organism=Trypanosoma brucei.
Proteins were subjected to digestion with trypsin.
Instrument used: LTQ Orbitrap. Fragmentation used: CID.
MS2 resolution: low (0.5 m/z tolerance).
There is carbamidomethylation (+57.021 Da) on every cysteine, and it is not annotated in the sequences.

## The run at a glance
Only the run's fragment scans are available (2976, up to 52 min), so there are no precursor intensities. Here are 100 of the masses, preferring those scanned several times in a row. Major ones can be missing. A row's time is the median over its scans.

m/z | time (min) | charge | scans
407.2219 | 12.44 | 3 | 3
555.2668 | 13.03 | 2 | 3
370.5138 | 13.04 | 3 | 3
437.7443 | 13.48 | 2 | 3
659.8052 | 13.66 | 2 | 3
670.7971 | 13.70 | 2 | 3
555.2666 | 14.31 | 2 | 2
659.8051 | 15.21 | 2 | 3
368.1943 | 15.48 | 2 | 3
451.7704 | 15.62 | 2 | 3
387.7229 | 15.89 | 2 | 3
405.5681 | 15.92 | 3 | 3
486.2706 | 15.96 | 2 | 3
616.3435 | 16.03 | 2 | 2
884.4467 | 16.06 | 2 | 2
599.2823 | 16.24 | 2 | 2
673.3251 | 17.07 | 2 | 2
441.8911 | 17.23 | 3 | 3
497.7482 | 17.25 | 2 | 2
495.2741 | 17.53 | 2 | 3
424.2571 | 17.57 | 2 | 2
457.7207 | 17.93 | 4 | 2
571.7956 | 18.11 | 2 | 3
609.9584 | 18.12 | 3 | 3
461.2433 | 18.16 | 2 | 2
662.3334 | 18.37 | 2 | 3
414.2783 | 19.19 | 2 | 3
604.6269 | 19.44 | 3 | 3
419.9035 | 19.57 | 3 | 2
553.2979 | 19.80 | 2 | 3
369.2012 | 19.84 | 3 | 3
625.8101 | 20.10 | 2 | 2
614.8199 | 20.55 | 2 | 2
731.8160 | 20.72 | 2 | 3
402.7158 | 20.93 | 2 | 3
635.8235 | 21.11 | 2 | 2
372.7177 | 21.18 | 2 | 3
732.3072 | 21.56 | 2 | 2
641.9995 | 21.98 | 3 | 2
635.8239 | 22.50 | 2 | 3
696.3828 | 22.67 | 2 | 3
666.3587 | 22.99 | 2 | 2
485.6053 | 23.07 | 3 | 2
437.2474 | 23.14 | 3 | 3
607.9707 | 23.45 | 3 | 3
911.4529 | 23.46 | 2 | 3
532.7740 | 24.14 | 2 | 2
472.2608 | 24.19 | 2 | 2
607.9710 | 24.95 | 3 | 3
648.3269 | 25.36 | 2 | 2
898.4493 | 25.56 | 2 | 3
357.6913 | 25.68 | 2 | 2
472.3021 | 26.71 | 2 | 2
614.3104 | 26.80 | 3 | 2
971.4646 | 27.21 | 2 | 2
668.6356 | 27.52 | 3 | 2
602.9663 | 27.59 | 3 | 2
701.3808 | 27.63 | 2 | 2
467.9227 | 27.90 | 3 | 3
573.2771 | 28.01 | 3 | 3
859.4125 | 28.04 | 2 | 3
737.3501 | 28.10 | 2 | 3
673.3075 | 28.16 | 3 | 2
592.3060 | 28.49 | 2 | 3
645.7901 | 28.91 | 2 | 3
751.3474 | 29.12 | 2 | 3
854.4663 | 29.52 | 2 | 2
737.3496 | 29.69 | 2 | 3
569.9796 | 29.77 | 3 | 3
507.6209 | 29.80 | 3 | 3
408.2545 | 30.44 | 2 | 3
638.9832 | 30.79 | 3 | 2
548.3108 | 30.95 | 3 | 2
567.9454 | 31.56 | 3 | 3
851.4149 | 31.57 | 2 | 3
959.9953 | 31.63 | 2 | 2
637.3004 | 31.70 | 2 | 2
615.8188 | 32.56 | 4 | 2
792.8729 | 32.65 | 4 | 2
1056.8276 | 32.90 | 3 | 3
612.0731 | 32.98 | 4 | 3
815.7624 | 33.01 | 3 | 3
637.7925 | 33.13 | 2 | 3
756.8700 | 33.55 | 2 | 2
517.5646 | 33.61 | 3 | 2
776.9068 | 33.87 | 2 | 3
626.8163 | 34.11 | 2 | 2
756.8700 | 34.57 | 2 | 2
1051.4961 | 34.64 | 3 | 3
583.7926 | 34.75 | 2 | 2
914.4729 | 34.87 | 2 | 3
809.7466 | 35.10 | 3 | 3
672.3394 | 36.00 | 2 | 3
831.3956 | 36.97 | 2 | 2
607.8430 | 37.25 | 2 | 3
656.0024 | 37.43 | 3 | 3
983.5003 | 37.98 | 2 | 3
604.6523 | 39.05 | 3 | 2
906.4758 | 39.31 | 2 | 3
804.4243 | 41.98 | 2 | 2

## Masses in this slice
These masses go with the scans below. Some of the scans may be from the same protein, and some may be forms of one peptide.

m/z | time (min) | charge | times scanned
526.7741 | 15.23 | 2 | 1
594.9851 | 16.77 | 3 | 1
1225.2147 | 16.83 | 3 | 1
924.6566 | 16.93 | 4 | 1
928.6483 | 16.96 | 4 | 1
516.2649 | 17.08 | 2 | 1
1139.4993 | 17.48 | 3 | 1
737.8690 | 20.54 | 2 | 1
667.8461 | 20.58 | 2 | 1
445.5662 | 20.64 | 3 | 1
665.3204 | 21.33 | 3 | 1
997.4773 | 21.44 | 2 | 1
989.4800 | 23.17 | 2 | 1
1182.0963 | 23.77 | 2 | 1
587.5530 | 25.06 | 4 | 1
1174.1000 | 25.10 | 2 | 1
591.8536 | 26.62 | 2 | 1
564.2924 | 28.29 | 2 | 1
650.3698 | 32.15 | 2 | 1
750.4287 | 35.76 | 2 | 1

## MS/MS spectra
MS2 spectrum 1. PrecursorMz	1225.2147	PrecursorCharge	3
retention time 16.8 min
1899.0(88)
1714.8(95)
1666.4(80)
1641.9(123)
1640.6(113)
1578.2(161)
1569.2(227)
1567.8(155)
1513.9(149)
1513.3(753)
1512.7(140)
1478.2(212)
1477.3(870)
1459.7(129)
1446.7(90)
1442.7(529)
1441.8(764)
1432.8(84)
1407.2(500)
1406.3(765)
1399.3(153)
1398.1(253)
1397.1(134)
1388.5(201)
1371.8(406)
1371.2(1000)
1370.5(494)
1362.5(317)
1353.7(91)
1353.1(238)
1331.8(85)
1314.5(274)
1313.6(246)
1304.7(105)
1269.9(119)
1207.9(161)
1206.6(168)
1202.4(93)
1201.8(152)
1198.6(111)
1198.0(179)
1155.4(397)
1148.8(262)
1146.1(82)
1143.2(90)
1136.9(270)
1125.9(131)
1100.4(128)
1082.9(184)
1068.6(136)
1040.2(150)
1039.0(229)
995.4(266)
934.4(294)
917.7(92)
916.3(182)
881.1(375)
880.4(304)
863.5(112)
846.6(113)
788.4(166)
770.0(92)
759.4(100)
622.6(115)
Interpretation: TEYQQAAAANSGSSGSSSTEGQGEQQQQQASGEKKE
P(correct): 90%
Other possibilities: none close
Labelled peaks: {"y13++": 759.4, "b8": 863.5, "y16++": 880.4, "b9": 934.4, "y18++": 995.4, "y19++": 1039.0, "y20++": 1082.9, "y21++": 1125.9, "y34+++": 1148.8, "y23++": 1198.0, "b25++": 1207.9, "y25++": 1269.9, "y26-H2O++": 1304.7, "y26++": 1313.6, "y27++": 1370.5, "y12": 1388.5, "y28++": 1406.3, "y29-H2O++": 1432.8, "y29++": 1441.8, "y30++": 1477.3, "y31++": 1512.7, "y32-H2O++": 1567.8, "y33++": 1640.6, "b18-H2O": 1666.4}

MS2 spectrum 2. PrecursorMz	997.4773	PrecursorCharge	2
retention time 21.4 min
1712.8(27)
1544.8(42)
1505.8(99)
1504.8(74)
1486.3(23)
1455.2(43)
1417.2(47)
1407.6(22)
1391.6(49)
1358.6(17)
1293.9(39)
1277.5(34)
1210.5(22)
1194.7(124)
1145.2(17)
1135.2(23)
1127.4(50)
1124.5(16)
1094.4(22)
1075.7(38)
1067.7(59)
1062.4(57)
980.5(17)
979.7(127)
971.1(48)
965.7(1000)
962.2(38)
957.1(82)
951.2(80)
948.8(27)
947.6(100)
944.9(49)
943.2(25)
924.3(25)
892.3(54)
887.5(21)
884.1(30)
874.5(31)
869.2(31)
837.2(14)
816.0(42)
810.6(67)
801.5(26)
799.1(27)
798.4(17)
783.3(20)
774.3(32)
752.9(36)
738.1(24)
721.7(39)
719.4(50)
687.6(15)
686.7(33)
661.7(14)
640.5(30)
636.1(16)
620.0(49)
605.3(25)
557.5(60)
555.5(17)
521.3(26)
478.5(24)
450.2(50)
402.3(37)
Interpretation: VM[Oxidation]ENPNVTKDELSASTDK
P(correct): 99%
Other possibilities: none close
Labelled peaks: {"y4": 450.2, "y5": 521.3, "y14++": 752.9, "y16++": 874.5, "y9-H2O": 947.6, "y9": 965.7, "y10-H2O": 1075.7, "b10-NH3": 1127.4, "y11": 1194.7, "y14": 1504.8, "b14": 1544.8}

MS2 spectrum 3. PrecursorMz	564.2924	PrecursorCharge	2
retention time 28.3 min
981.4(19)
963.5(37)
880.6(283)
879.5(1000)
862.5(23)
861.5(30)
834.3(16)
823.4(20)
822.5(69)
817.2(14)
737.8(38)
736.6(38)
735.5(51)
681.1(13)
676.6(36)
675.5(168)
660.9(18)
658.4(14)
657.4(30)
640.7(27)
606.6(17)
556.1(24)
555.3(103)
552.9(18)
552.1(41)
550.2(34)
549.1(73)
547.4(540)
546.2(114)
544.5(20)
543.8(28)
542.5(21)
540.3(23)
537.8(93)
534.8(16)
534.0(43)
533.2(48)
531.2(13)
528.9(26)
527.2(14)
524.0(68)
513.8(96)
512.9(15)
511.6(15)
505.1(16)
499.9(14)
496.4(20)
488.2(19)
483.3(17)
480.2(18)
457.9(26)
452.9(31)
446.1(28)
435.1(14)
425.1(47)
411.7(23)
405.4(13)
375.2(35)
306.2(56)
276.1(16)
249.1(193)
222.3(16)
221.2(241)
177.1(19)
Interpretation: TFGFQTAVEK
P(correct): 99%
Other possibilities: none close
Labelled peaks: {"a2": 221.2, "b2": 249.1, "b3": 306.2, "y3": 375.2, "a4": 425.1, "y9++": 513.8, "y5": 547.4, "precursor-H2O++": 555.3, "y6-H2O": 657.4, "y6": 675.5, "y6 M+1": 676.6, "b7-H2O": 735.5, "y7": 822.5, "y7 M+1": 823.4, "y8-H2O": 861.5, "y8": 879.5, "y8 M+1": 880.6, "b9-H2O": 963.5}

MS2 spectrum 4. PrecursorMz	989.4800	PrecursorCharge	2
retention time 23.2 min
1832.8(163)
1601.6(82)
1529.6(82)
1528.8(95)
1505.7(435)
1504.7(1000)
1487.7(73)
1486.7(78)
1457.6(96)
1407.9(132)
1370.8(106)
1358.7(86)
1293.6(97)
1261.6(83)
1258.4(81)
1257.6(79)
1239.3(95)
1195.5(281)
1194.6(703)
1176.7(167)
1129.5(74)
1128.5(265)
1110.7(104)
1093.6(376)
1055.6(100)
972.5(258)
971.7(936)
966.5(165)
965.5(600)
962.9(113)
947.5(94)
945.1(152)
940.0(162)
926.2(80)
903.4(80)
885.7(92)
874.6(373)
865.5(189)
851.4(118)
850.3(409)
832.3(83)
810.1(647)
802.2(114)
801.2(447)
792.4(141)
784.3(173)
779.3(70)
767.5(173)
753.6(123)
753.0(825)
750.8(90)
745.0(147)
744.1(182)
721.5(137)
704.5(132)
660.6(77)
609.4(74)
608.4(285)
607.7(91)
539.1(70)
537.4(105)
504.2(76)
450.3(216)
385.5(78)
Relative to scan 2, the neutral mass is about 15.99 Da lighter. Shared peaks include scan 2's y4, y9, y11, y14, y14++ and y16++. Shifted by that mass: that scan's b14 to 1528.8.
Interpretation: VMENPNVTKDELSASTDK
P(correct): 99%
Other possibilities: none close
Labelled peaks: {"y4": 450.3, "y5-NH3": 504.2, "y6": 608.4, "y6 M+1": 609.4, "y13++": 704.5, "y7": 721.5, "y14-H2O++": 744.1, "y14++": 753.0, "b7-NH3": 767.5, "b7": 784.3, "y15++": 810.1, "y8-H2O": 832.3, "y8": 850.3, "y8 M+1": 851.4, "y16++": 874.6, "y17++": 940.0, "y9-H2O": 947.5, "y9": 965.5, "y9 M+1": 966.5, "y10": 1093.6, "b10": 1128.5, "b10 M+1": 1129.5, "y11": 1194.6, "y11 M+1": 1195.5, "b11": 1257.6, "y12": 1293.6, "b12": 1370.8, "y13": 1407.9, "b13": 1457.6, "y14-H2O": 1486.7, "y14": 1504.7, "y14 M+1": 1505.7, "b14": 1528.8}

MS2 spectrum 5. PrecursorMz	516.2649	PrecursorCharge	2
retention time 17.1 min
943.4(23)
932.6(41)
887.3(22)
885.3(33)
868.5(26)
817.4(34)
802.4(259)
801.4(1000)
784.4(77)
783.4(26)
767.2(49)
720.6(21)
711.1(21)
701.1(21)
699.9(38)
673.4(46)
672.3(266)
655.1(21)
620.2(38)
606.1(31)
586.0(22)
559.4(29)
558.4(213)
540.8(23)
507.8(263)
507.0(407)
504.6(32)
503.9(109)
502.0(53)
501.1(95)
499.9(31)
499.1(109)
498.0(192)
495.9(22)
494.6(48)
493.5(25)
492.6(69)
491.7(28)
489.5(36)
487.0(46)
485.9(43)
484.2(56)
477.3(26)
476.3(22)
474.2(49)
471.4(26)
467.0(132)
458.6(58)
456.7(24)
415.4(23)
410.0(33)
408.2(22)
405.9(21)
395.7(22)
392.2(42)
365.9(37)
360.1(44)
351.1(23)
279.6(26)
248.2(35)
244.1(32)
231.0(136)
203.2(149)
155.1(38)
Relative to scan 4, this peptide measures about 946.43 Da lighter. Moved by the same mass, divided by the ion's charge: scan 4's y11 to 248.2 (y2 here), y14 to 558.4 (y5 here), y17++ to 467.0 (y8++ here).
Interpretation: VMENPNVTK
P(correct): 99%
Other possibilities: none close
Labelled peaks: {"a2": 203.2, "b2": 231.0, "y2": 248.2, "b3": 360.1, "y8++": 467.0, "b4": 474.2, "precursor-H2O++": 507.0, "y5": 558.4, "y5 M+1": 559.4, "y6": 672.3, "y6 M+1": 673.4, "y7-H2O": 783.4, "y7": 801.4, "y7 M+1": 802.4, "b8": 885.3, "y8": 932.6}

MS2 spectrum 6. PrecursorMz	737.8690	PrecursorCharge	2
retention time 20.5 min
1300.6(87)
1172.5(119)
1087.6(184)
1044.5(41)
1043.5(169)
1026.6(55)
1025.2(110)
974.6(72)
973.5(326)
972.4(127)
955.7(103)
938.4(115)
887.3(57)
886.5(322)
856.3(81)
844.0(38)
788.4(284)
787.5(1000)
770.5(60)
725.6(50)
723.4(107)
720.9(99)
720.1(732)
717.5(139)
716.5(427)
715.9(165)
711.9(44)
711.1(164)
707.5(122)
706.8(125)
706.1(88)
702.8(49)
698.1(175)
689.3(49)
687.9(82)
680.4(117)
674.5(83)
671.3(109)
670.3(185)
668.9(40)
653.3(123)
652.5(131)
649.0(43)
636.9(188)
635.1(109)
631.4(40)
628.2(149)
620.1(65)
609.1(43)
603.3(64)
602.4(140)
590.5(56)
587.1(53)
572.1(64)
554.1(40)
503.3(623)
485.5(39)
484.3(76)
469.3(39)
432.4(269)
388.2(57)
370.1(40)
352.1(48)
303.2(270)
Interpretation: TTGGANSVANVAEQR
P(correct): 99%
Other possibilities: none close
Labelled peaks: {"y2": 303.2, "b5-H2O": 370.1, "b5": 388.2, "y3": 432.4, "b6-H2O": 484.3, "y4": 503.3, "y5": 602.4, "y5 M+1": 603.3, "y13++": 636.9, "b8-H2O": 670.3, "y6": 716.5, "y6 M+1": 717.5, "y7-NH3": 770.5, "y7": 787.5, "y7 M+1": 788.4, "y8": 886.5, "b11": 972.4, "y9": 973.5, "y9 M+1": 974.6, "b12-NH3": 1026.6, "b12": 1043.5, "b12 M+1": 1044.5, "y10": 1087.6, "b13": 1172.5, "b14": 1300.6}

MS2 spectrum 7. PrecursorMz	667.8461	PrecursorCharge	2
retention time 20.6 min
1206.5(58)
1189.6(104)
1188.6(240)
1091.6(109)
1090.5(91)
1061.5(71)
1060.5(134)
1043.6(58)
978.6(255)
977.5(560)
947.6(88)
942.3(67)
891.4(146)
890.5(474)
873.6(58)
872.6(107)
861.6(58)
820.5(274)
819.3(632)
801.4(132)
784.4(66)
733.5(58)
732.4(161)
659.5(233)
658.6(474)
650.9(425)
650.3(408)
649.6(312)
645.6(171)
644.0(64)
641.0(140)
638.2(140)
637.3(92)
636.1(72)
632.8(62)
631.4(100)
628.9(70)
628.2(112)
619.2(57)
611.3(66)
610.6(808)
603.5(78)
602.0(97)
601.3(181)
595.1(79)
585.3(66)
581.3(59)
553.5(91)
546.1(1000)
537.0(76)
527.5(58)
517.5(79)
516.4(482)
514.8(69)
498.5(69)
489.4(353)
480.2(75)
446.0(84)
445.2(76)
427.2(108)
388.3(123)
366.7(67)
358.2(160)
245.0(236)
Interpretation: DELSASTDKLQK
P(correct): 99%
Other possibilities: none close
Labelled peaks: {"b2": 245.0, "b3": 358.2, "y6++": 366.7, "y3": 388.3, "b4-H2O": 427.2, "b4": 445.2, "y8++": 446.0, "y9-H2O++": 480.2, "y9++": 489.4, "y4": 516.4, "y4 M+1": 517.5, "y10++": 546.1, "b6-H2O": 585.3, "y11-H2O++": 601.3, "y11++": 610.6, "y5": 631.4, "precursor-H2O++": 658.6, "y6": 732.4, "y6 M+1": 733.5, "b8-H2O or y7-H2O": 801.4, "y7 or b8": 819.3, "y8": 890.5, "y8 M+1": 891.4, "b9": 947.6, "y9": 977.5, "y9 M+1": 978.6, "b10-NH3": 1043.6, "b10": 1060.5, "b10 M+1": 1061.5, "y10": 1090.5, "b11": 1188.6, "b11 M+1": 1189.6}

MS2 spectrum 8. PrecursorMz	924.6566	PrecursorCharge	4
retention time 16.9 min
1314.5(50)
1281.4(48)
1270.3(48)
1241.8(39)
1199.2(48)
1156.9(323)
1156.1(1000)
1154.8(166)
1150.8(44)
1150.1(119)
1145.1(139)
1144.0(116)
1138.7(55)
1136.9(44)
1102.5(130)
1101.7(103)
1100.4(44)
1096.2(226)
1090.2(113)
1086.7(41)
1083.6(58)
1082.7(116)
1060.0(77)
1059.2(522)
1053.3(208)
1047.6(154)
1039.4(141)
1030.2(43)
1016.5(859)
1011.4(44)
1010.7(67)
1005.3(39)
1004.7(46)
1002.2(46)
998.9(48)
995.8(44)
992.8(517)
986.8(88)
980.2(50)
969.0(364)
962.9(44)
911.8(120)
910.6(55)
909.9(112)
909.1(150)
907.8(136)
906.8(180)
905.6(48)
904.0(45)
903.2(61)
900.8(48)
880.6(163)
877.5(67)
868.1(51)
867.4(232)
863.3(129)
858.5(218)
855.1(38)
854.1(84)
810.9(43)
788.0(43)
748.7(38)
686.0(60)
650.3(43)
Interpretation: none found

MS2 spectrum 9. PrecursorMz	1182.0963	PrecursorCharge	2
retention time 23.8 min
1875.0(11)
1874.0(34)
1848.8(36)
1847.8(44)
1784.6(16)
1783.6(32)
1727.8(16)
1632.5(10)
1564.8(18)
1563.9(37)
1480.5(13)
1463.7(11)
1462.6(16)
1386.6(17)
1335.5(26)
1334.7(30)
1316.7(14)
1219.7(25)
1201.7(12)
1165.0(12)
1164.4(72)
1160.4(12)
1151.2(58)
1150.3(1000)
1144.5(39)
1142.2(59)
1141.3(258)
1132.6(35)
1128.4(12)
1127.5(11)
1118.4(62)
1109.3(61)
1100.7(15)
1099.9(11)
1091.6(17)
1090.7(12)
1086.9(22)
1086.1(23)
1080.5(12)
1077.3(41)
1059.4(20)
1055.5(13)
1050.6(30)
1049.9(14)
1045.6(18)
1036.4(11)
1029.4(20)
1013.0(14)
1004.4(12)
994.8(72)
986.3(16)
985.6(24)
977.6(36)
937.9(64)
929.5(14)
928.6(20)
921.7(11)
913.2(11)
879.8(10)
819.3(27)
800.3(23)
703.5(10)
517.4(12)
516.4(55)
Relative to scan 2, the neutral mass is about 369.24 Da heavier. Moved by the same mass: scan 2's y4 to 819.3 (y7 here), y9 to 1334.7 (y12 here), y11 to 1563.9 (y14 here), y14 to 1874.0 (y17 here).
Interpretation: VM[Oxidation]ENPNVTKDELSASTDKLQK
P(correct): 99%
Other possibilities: none close
Labelled peaks: {"y4": 516.4, "y4 M+1": 517.4, "b7": 800.3, "y7": 819.3, "y9": 977.6, "y18-H2O++": 985.6, "y18++": 994.8, "b9": 1029.4, "y20++": 1132.6, "b10": 1144.5, "y11": 1219.7, "y12": 1334.7, "y12 M+1": 1335.5, "y14": 1563.9, "y14 M+1": 1564.8, "b17": 1847.8, "b17 M+1": 1848.8, "y17": 1874.0, "y17 M+1": 1875.0}

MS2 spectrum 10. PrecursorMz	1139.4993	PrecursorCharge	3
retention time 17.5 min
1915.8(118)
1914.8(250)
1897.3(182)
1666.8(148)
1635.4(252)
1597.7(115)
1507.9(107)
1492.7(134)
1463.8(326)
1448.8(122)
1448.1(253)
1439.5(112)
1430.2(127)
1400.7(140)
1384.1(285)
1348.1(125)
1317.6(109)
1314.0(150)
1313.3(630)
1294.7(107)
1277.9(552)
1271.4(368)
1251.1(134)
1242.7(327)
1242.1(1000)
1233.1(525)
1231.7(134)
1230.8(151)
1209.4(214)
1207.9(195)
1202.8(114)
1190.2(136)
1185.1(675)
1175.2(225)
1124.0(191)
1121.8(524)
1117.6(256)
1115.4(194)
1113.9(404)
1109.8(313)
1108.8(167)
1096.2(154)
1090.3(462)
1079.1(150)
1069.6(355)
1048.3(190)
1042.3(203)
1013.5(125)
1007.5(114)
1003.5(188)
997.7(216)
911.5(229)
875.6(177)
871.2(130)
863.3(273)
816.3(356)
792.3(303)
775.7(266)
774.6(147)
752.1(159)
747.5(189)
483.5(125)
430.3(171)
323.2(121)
Against scan 1, this peptide measures about 257.15 Da lighter. Recurring here: that scan's b8 and b25++. Moved by the same mass, divided by the ion's charge: that scan's y16++ to 752.1 (y14++ here), y21++ to 997.7 (y19++ here), y23++ to 1069.6 (y21++ here), y26++ to 1185.1 (y24++ here), y27++ to 1242.1 (y25++ here).
Interpretation: TEYQQAAAANSGSSGSSSTEGQGEQQQQQASGEK
P(correct): 90%
Other possibilities: none close
Labelled peaks: {"y7": 747.5, "y14++": 752.1, "b7": 792.3, "y15++": 816.3, "b8": 863.3, "y19++": 997.7, "y9": 1003.5, "b10": 1048.3, "y21++": 1069.6, "b23++": 1079.1, "y24++": 1185.1, "b25++": 1207.9, "y25-H2O++": 1233.1, "y25++": 1242.1, "b26++": 1271.4, "y26++": 1277.9, "y27++": 1313.3, "y12": 1317.6, "y29++": 1384.1, "y30++": 1448.1, "b29++": 1463.8, "b16-H2O": 1492.7, "b17": 1597.7, "b20": 1914.8, "b20 M+1": 1915.8}

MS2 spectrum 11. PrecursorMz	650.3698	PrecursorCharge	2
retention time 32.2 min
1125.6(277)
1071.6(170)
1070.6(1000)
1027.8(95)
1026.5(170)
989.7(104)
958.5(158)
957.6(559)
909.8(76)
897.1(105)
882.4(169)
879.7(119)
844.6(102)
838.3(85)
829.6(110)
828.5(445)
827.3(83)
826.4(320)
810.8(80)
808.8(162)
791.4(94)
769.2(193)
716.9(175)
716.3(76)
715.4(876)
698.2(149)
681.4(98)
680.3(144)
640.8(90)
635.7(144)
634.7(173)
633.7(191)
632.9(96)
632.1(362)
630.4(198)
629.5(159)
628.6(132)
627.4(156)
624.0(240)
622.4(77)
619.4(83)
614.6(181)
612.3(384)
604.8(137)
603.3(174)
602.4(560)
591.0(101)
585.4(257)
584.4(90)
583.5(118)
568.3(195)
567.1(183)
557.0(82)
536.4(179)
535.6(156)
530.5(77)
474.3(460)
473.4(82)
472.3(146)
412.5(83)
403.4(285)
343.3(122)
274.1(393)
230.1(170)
Interpretation: TQLELLQAEVR
P(correct): 99%
Other possibilities: none close
Labelled peaks: {"b2": 230.1, "y2": 274.1, "b3": 343.3, "y3": 403.4, "b4": 472.3, "y4": 474.3, "b5-NH3": 568.3, "b5": 585.4, "y5": 602.4, "y5 M+1": 603.3, "y6": 715.4, "y6 M+1": 716.3, "b7": 826.4, "b7 M+1": 827.3, "y7": 828.5, "y7 M+1": 829.6, "y8": 957.6, "y8 M+1": 958.5, "b9": 1026.5, "y9": 1070.6, "y9 M+1": 1071.6, "b10": 1125.6}

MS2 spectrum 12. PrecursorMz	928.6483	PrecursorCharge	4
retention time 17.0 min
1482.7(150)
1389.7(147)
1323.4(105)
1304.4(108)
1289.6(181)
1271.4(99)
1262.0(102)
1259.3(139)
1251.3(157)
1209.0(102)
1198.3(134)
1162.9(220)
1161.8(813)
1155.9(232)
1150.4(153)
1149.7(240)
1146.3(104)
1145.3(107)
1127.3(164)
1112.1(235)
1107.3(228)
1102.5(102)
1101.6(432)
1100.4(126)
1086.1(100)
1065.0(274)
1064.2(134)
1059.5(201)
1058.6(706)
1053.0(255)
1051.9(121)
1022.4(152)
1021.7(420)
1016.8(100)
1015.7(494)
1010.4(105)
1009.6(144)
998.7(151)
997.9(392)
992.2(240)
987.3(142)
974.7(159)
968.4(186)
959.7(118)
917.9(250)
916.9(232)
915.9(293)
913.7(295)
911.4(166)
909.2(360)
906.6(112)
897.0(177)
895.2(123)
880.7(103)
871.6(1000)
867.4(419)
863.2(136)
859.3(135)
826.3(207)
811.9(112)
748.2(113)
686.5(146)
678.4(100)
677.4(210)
Interpretation: TEYQQAAAANSGSSGSSSTEGQGEQQQQQASGEKKE and a calcium ion in place of two protons (+37.947 Da), position not fixed by the fragments
P(correct): 40%
Other possibilities: none close
Labelled peaks: {"y6": 677.4, "y6 M+1": 678.4, "y7": 748.2, "y16++": 880.7, "y30+++": 997.9, "y31+++": 1021.7, "y20++": 1101.6, "y21++": 1145.3, "y27++": 1389.7, "b29++ or a16": 1482.7}

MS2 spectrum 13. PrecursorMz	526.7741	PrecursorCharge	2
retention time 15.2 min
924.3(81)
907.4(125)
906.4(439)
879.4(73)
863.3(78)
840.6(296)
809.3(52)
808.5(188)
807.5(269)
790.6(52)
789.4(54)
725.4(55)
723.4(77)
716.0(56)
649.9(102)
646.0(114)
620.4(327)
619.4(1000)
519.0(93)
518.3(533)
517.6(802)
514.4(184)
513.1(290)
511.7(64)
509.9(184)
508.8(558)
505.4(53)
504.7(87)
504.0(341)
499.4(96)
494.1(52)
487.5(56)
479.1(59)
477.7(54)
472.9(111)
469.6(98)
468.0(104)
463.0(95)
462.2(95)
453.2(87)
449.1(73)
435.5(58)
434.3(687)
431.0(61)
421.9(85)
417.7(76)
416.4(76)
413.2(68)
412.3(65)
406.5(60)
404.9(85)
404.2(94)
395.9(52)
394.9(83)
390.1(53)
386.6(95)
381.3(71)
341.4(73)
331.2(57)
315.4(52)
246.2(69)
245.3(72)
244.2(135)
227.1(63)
Interpretation: SRYPDSTVK
P(correct): 99%
Other possibilities: none close
Labelled peaks: {"b2-NH3": 227.1, "b2": 244.2, "b3-NH3": 390.1, "b7++": 404.2, "y4-H2O": 416.4, "y4": 434.3, "y4 M+1": 435.5, "precursor-H2O++": 517.6, "b5": 619.4, "b5 M+1": 620.4, "b7-H2O": 789.4, "b7": 807.5, "b8": 906.4, "b8 M+1": 907.4}

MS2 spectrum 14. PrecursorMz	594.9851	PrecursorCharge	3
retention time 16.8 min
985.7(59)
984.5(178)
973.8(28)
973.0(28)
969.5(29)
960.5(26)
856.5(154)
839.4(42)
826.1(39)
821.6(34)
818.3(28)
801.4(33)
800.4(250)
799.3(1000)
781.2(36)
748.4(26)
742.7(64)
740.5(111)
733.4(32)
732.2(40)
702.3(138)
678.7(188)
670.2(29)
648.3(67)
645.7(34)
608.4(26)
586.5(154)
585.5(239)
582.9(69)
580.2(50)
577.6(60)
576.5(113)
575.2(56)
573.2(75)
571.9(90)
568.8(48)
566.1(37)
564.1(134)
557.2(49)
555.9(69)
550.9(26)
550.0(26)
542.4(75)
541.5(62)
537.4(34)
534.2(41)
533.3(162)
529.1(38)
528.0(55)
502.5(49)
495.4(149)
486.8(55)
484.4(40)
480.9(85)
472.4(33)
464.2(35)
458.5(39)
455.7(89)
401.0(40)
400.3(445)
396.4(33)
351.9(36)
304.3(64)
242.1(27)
Interpretation: SVLKGENQKPPATEER
P(correct): 99%
Other possibilities: none close
Labelled peaks: {"y7++ or a4": 400.3, "y8++": 464.2, "y13+++": 495.4, "y14+++ or b10-NH3++": 533.3, "b10++": 541.5, "y10-H2O++": 576.5, "y10++": 585.5, "y12++": 678.7, "y6": 702.3, "b14++": 740.5, "y7 or y14++": 799.3, "b8": 856.5, "b9": 984.5}

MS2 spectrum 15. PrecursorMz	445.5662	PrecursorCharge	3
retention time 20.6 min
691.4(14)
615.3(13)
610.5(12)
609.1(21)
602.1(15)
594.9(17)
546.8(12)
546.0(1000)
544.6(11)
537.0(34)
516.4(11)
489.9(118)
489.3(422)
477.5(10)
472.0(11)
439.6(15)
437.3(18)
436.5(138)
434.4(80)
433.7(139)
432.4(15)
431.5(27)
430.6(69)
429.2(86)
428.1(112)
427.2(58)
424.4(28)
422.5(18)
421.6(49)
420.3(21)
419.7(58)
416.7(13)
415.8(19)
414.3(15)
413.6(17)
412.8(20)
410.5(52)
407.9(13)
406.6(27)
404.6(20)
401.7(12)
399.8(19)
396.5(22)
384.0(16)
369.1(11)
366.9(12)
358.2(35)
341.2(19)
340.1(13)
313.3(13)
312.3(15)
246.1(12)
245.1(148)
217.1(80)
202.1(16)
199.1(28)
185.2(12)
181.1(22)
Same neutral mass as scan 7, in a different charge state and at about the same time. The peaks in common include scan 7's b2, b3, y9++ and y10++.
Interpretation: DELSASTDKLQK
P(correct): 99%
Other possibilities: none close
Labelled peaks: {"a2": 217.1, "b2": 245.1, "b3": 358.2, "b4-H2O": 427.2, "y9++": 489.3, "y10++": 546.0}

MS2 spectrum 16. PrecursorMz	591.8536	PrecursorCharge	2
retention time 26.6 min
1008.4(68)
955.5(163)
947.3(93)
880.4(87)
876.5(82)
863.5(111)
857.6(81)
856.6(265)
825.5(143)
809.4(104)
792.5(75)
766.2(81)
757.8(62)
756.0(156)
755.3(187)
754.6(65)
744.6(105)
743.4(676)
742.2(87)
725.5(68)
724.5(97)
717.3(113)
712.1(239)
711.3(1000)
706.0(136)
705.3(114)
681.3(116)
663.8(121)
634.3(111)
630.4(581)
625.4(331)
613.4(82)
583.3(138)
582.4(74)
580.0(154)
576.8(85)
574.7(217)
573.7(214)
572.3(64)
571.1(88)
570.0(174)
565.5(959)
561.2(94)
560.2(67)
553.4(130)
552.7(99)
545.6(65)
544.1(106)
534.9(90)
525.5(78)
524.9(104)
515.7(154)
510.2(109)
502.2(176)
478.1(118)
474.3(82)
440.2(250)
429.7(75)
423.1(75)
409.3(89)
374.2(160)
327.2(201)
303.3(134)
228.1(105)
Interpretation: LNVILQQAQR
P(correct): 99%
Other possibilities: none close
Labelled peaks: {"b2": 228.1, "y2": 303.3, "b3": 327.2, "y3": 374.2, "b4-NH3": 423.1, "b4": 440.2, "y4": 502.2, "a5": 525.5, "b5": 553.4, "y5": 630.4, "b6": 681.3, "y6": 743.4, "b7-NH3": 792.5, "b7": 809.4, "y7": 856.6, "y7 M+1": 857.6, "b8-NH3": 863.5, "b8": 880.4, "y8": 955.5, "b9": 1008.4}

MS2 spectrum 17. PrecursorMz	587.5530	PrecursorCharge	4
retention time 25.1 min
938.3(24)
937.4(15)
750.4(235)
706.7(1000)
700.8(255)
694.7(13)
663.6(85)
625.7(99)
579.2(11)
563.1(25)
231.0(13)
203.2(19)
Interpretation: VMENPNVTKDELSASTDKLQK
P(correct): 60%
Other possibilities: none close
Labelled peaks: {"b2": 231.0, "y17+++": 625.7, "y18+++": 663.6, "y19-H2O+++ or y19-NH3+++": 700.8, "y19+++": 706.7, "y20+++": 750.4}

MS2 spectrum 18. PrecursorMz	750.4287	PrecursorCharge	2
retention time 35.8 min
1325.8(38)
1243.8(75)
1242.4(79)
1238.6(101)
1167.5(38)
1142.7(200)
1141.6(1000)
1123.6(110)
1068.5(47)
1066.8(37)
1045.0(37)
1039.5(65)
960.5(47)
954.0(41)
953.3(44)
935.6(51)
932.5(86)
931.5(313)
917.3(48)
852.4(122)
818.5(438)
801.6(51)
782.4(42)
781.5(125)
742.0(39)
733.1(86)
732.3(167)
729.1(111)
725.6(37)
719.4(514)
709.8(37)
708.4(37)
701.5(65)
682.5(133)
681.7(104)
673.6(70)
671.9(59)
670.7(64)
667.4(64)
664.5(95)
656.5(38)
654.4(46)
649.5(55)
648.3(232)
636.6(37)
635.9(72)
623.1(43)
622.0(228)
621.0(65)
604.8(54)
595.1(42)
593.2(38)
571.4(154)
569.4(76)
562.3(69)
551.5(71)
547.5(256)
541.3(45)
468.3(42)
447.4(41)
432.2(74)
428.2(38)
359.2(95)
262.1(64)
Interpretation: SGITPILVATDVASR
P(correct): 99%
Other possibilities: none close
Labelled peaks: {"y2": 262.1, "b4": 359.2, "a5": 428.2, "y4": 432.2, "a6": 541.3, "y5": 547.5, "b6": 569.4, "y11++": 571.4, "y12++": 622.0, "y6": 648.3, "y6 M+1": 649.5, "a7": 654.4, "b7-H2O": 664.5, "b7": 682.5, "y7": 719.4, "b8": 781.5, "b8 M+1": 782.4, "y8": 818.5, "b9": 852.4, "y9": 931.5, "y9 M+1": 932.5, "b10-H2O": 935.6, "b11": 1068.5, "y11-H2O": 1123.6, "y11": 1141.6, "y11 M+1": 1142.7, "b12": 1167.5, "b13": 1238.6, "b14": 1325.8}

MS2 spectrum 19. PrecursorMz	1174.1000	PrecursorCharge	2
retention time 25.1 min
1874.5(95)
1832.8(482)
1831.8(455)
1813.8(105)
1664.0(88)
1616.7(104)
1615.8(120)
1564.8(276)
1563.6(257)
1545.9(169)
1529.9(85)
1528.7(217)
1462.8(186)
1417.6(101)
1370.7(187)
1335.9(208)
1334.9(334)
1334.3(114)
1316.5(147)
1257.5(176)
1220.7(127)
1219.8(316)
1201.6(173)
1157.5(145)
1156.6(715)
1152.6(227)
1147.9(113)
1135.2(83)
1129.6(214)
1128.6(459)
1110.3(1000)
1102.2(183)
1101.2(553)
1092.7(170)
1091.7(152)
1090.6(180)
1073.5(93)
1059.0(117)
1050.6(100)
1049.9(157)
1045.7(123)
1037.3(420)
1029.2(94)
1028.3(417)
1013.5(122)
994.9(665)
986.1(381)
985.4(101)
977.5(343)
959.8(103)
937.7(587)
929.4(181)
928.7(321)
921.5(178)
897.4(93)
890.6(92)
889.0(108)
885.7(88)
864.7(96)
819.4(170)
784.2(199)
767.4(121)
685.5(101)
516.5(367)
Relative to scan 9, this peptide measures about 15.99 Da lighter. Shared peaks include that scan's y4, y7, y9, y11, y12, y14 and y18++. Shifted by that mass: scan 9's b7 to 784.2, b9 to 1013.5, b10 to 1128.6, b17 to 1831.8.
Interpretation: VMENPNVTKDELSASTDKLQK
P(correct): 99%
Other possibilities: none close
Labelled peaks: {"y4": 516.5, "b6": 685.5, "b7-NH3": 767.4, "b7": 784.2, "y7": 819.4, "y16++": 889.0, "y8": 890.6, "y17++": 937.7, "y9": 977.5, "a9 or y18-H2O++": 985.4, "y18++": 994.9, "b9": 1013.5, "b19++": 1037.3, "y19++": 1059.0, "y10-NH3": 1073.5, "y10": 1090.6, "y10 M+1": 1091.7, "b20++": 1101.2, "b10": 1128.6, "b10 M+1": 1129.6, "y11-H2O": 1201.6, "y11": 1219.8, "y11 M+1": 1220.7, "b11": 1257.5, "y12": 1334.9, "y12 M+1": 1335.9, "b12": 1370.7, "y13": 1462.8, "b14": 1528.7, "b14 M+1": 1529.9, "y14-H2O": 1545.9, "y14": 1563.6, "b15": 1615.8, "b15 M+1": 1616.7, "b17-H2O": 1813.8, "b17": 1831.8, "b17 M+1": 1832.8}

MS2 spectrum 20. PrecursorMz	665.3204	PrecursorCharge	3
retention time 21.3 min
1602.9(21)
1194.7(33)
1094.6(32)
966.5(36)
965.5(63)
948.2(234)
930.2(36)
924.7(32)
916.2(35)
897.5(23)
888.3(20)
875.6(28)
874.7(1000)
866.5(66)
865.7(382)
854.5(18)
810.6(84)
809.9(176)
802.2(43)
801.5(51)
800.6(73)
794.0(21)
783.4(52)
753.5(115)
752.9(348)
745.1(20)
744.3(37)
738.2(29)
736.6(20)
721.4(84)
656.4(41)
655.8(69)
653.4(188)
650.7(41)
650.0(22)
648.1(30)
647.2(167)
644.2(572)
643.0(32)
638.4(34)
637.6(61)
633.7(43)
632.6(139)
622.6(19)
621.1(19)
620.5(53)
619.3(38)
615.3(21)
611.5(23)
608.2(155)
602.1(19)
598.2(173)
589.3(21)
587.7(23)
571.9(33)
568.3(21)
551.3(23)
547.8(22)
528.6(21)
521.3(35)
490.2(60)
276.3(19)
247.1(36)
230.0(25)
The same neutral mass as scan 2, at another charge and at about the same time. Recurring here: that scan's y5, y9, y11, y14++ and y16++.
Interpretation: VM[Oxidation]ENPNVTKDELSASTDK
P(correct): 99%
Other possibilities: none close
Labelled peaks: {"b2": 247.1, "b4": 490.2, "y5": 521.3, "y10++": 547.8, "y11++": 598.2, "y6": 608.2, "y17+++": 632.6, "y12++": 647.2, "y7": 721.4, "y14++": 752.9, "b7-NH3": 783.4, "y15++": 809.9, "y16-H2O++": 865.7, "y16++": 874.7, "b17++": 924.7, "y17++": 948.2, "y9": 965.5, "y9 M+1": 966.5, "y11": 1194.7}

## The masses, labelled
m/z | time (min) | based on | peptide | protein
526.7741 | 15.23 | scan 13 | SRYPDSTVK | pfk
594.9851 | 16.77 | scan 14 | SVLKGENQKPPATEER | Tb05.1P6.560
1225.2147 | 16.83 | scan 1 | TEYQQAAAANSGSSGSSSTEGQGEQQQQQASGEKKE | Tb06.4F7.750
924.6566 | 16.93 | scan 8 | no label | -
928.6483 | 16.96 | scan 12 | TEYQQAAAANSGSSGSSSTEGQGEQQQQQASGEKKE + a calcium ion in place of two protons (+37.947 Da) (site open) (only a guess) | Tb06.4F7.750, if the peptide is right
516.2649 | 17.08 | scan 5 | VMENPNVTK | Tb06.4F7.750
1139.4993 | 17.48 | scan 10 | TEYQQAAAANSGSSGSSSTEGQGEQQQQQASGEK | Tb06.4F7.750
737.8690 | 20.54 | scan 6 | TTGGANSVANVAEQR | Tb05.1P6.560
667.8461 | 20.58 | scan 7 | DELSASTDKLQK | Tb06.4F7.750
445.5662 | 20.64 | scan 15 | DELSASTDKLQK | Tb06.4F7.750
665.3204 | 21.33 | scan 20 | VM[Oxidation]ENPNVTKDELSASTDK | Tb06.4F7.750
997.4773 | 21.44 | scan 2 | VM[Oxidation]ENPNVTKDELSASTDK | Tb06.4F7.750
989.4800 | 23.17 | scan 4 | VMENPNVTKDELSASTDK | Tb06.4F7.750
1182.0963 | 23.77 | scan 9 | VM[Oxidation]ENPNVTKDELSASTDKLQK | Tb06.4F7.750
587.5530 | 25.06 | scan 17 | VMENPNVTKDELSASTDKLQK (uncertain) | Tb06.4F7.750, if the peptide is right
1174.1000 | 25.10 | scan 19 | VMENPNVTKDELSASTDKLQK | Tb06.4F7.750
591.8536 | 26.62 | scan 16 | LNVILQQAQR | Tb05.1P6.560
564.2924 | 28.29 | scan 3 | TFGFQTAVEK | pfk
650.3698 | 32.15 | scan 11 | TQLELLQAEVR | Tb05.1P6.560
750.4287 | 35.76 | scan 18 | SGITPILVATDVASR | Probable eukaryotic initiation factor 4A (Q38DF6)

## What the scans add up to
- Scans 1, 2, 4, 5, 7, 9, 10, 15, 19 and 20: 6 peptides of Heat shock 70 kDa protein, mitochondrial, putative (Tb06.4F7.750, Q585X3). These scans cover residues 594-614 and 622-657 of its 657 residues. Scans 12 and 17 may belong here too.
- Scans 3 and 13: 2 peptides of ATP-dependent 6-phosphofructokinase (pfk, O15648). These scans cover residues 238-247 and 366-374 of its 487 residues.
- Scans 6, 11, 14 and 16: 4 peptides of ODAD1 central coiled coil region domain-containing protein (Tb05.1P6.560, Q57ZQ9). These scans cover residues 22-32, 48-57 and 358-388 of its 610 residues.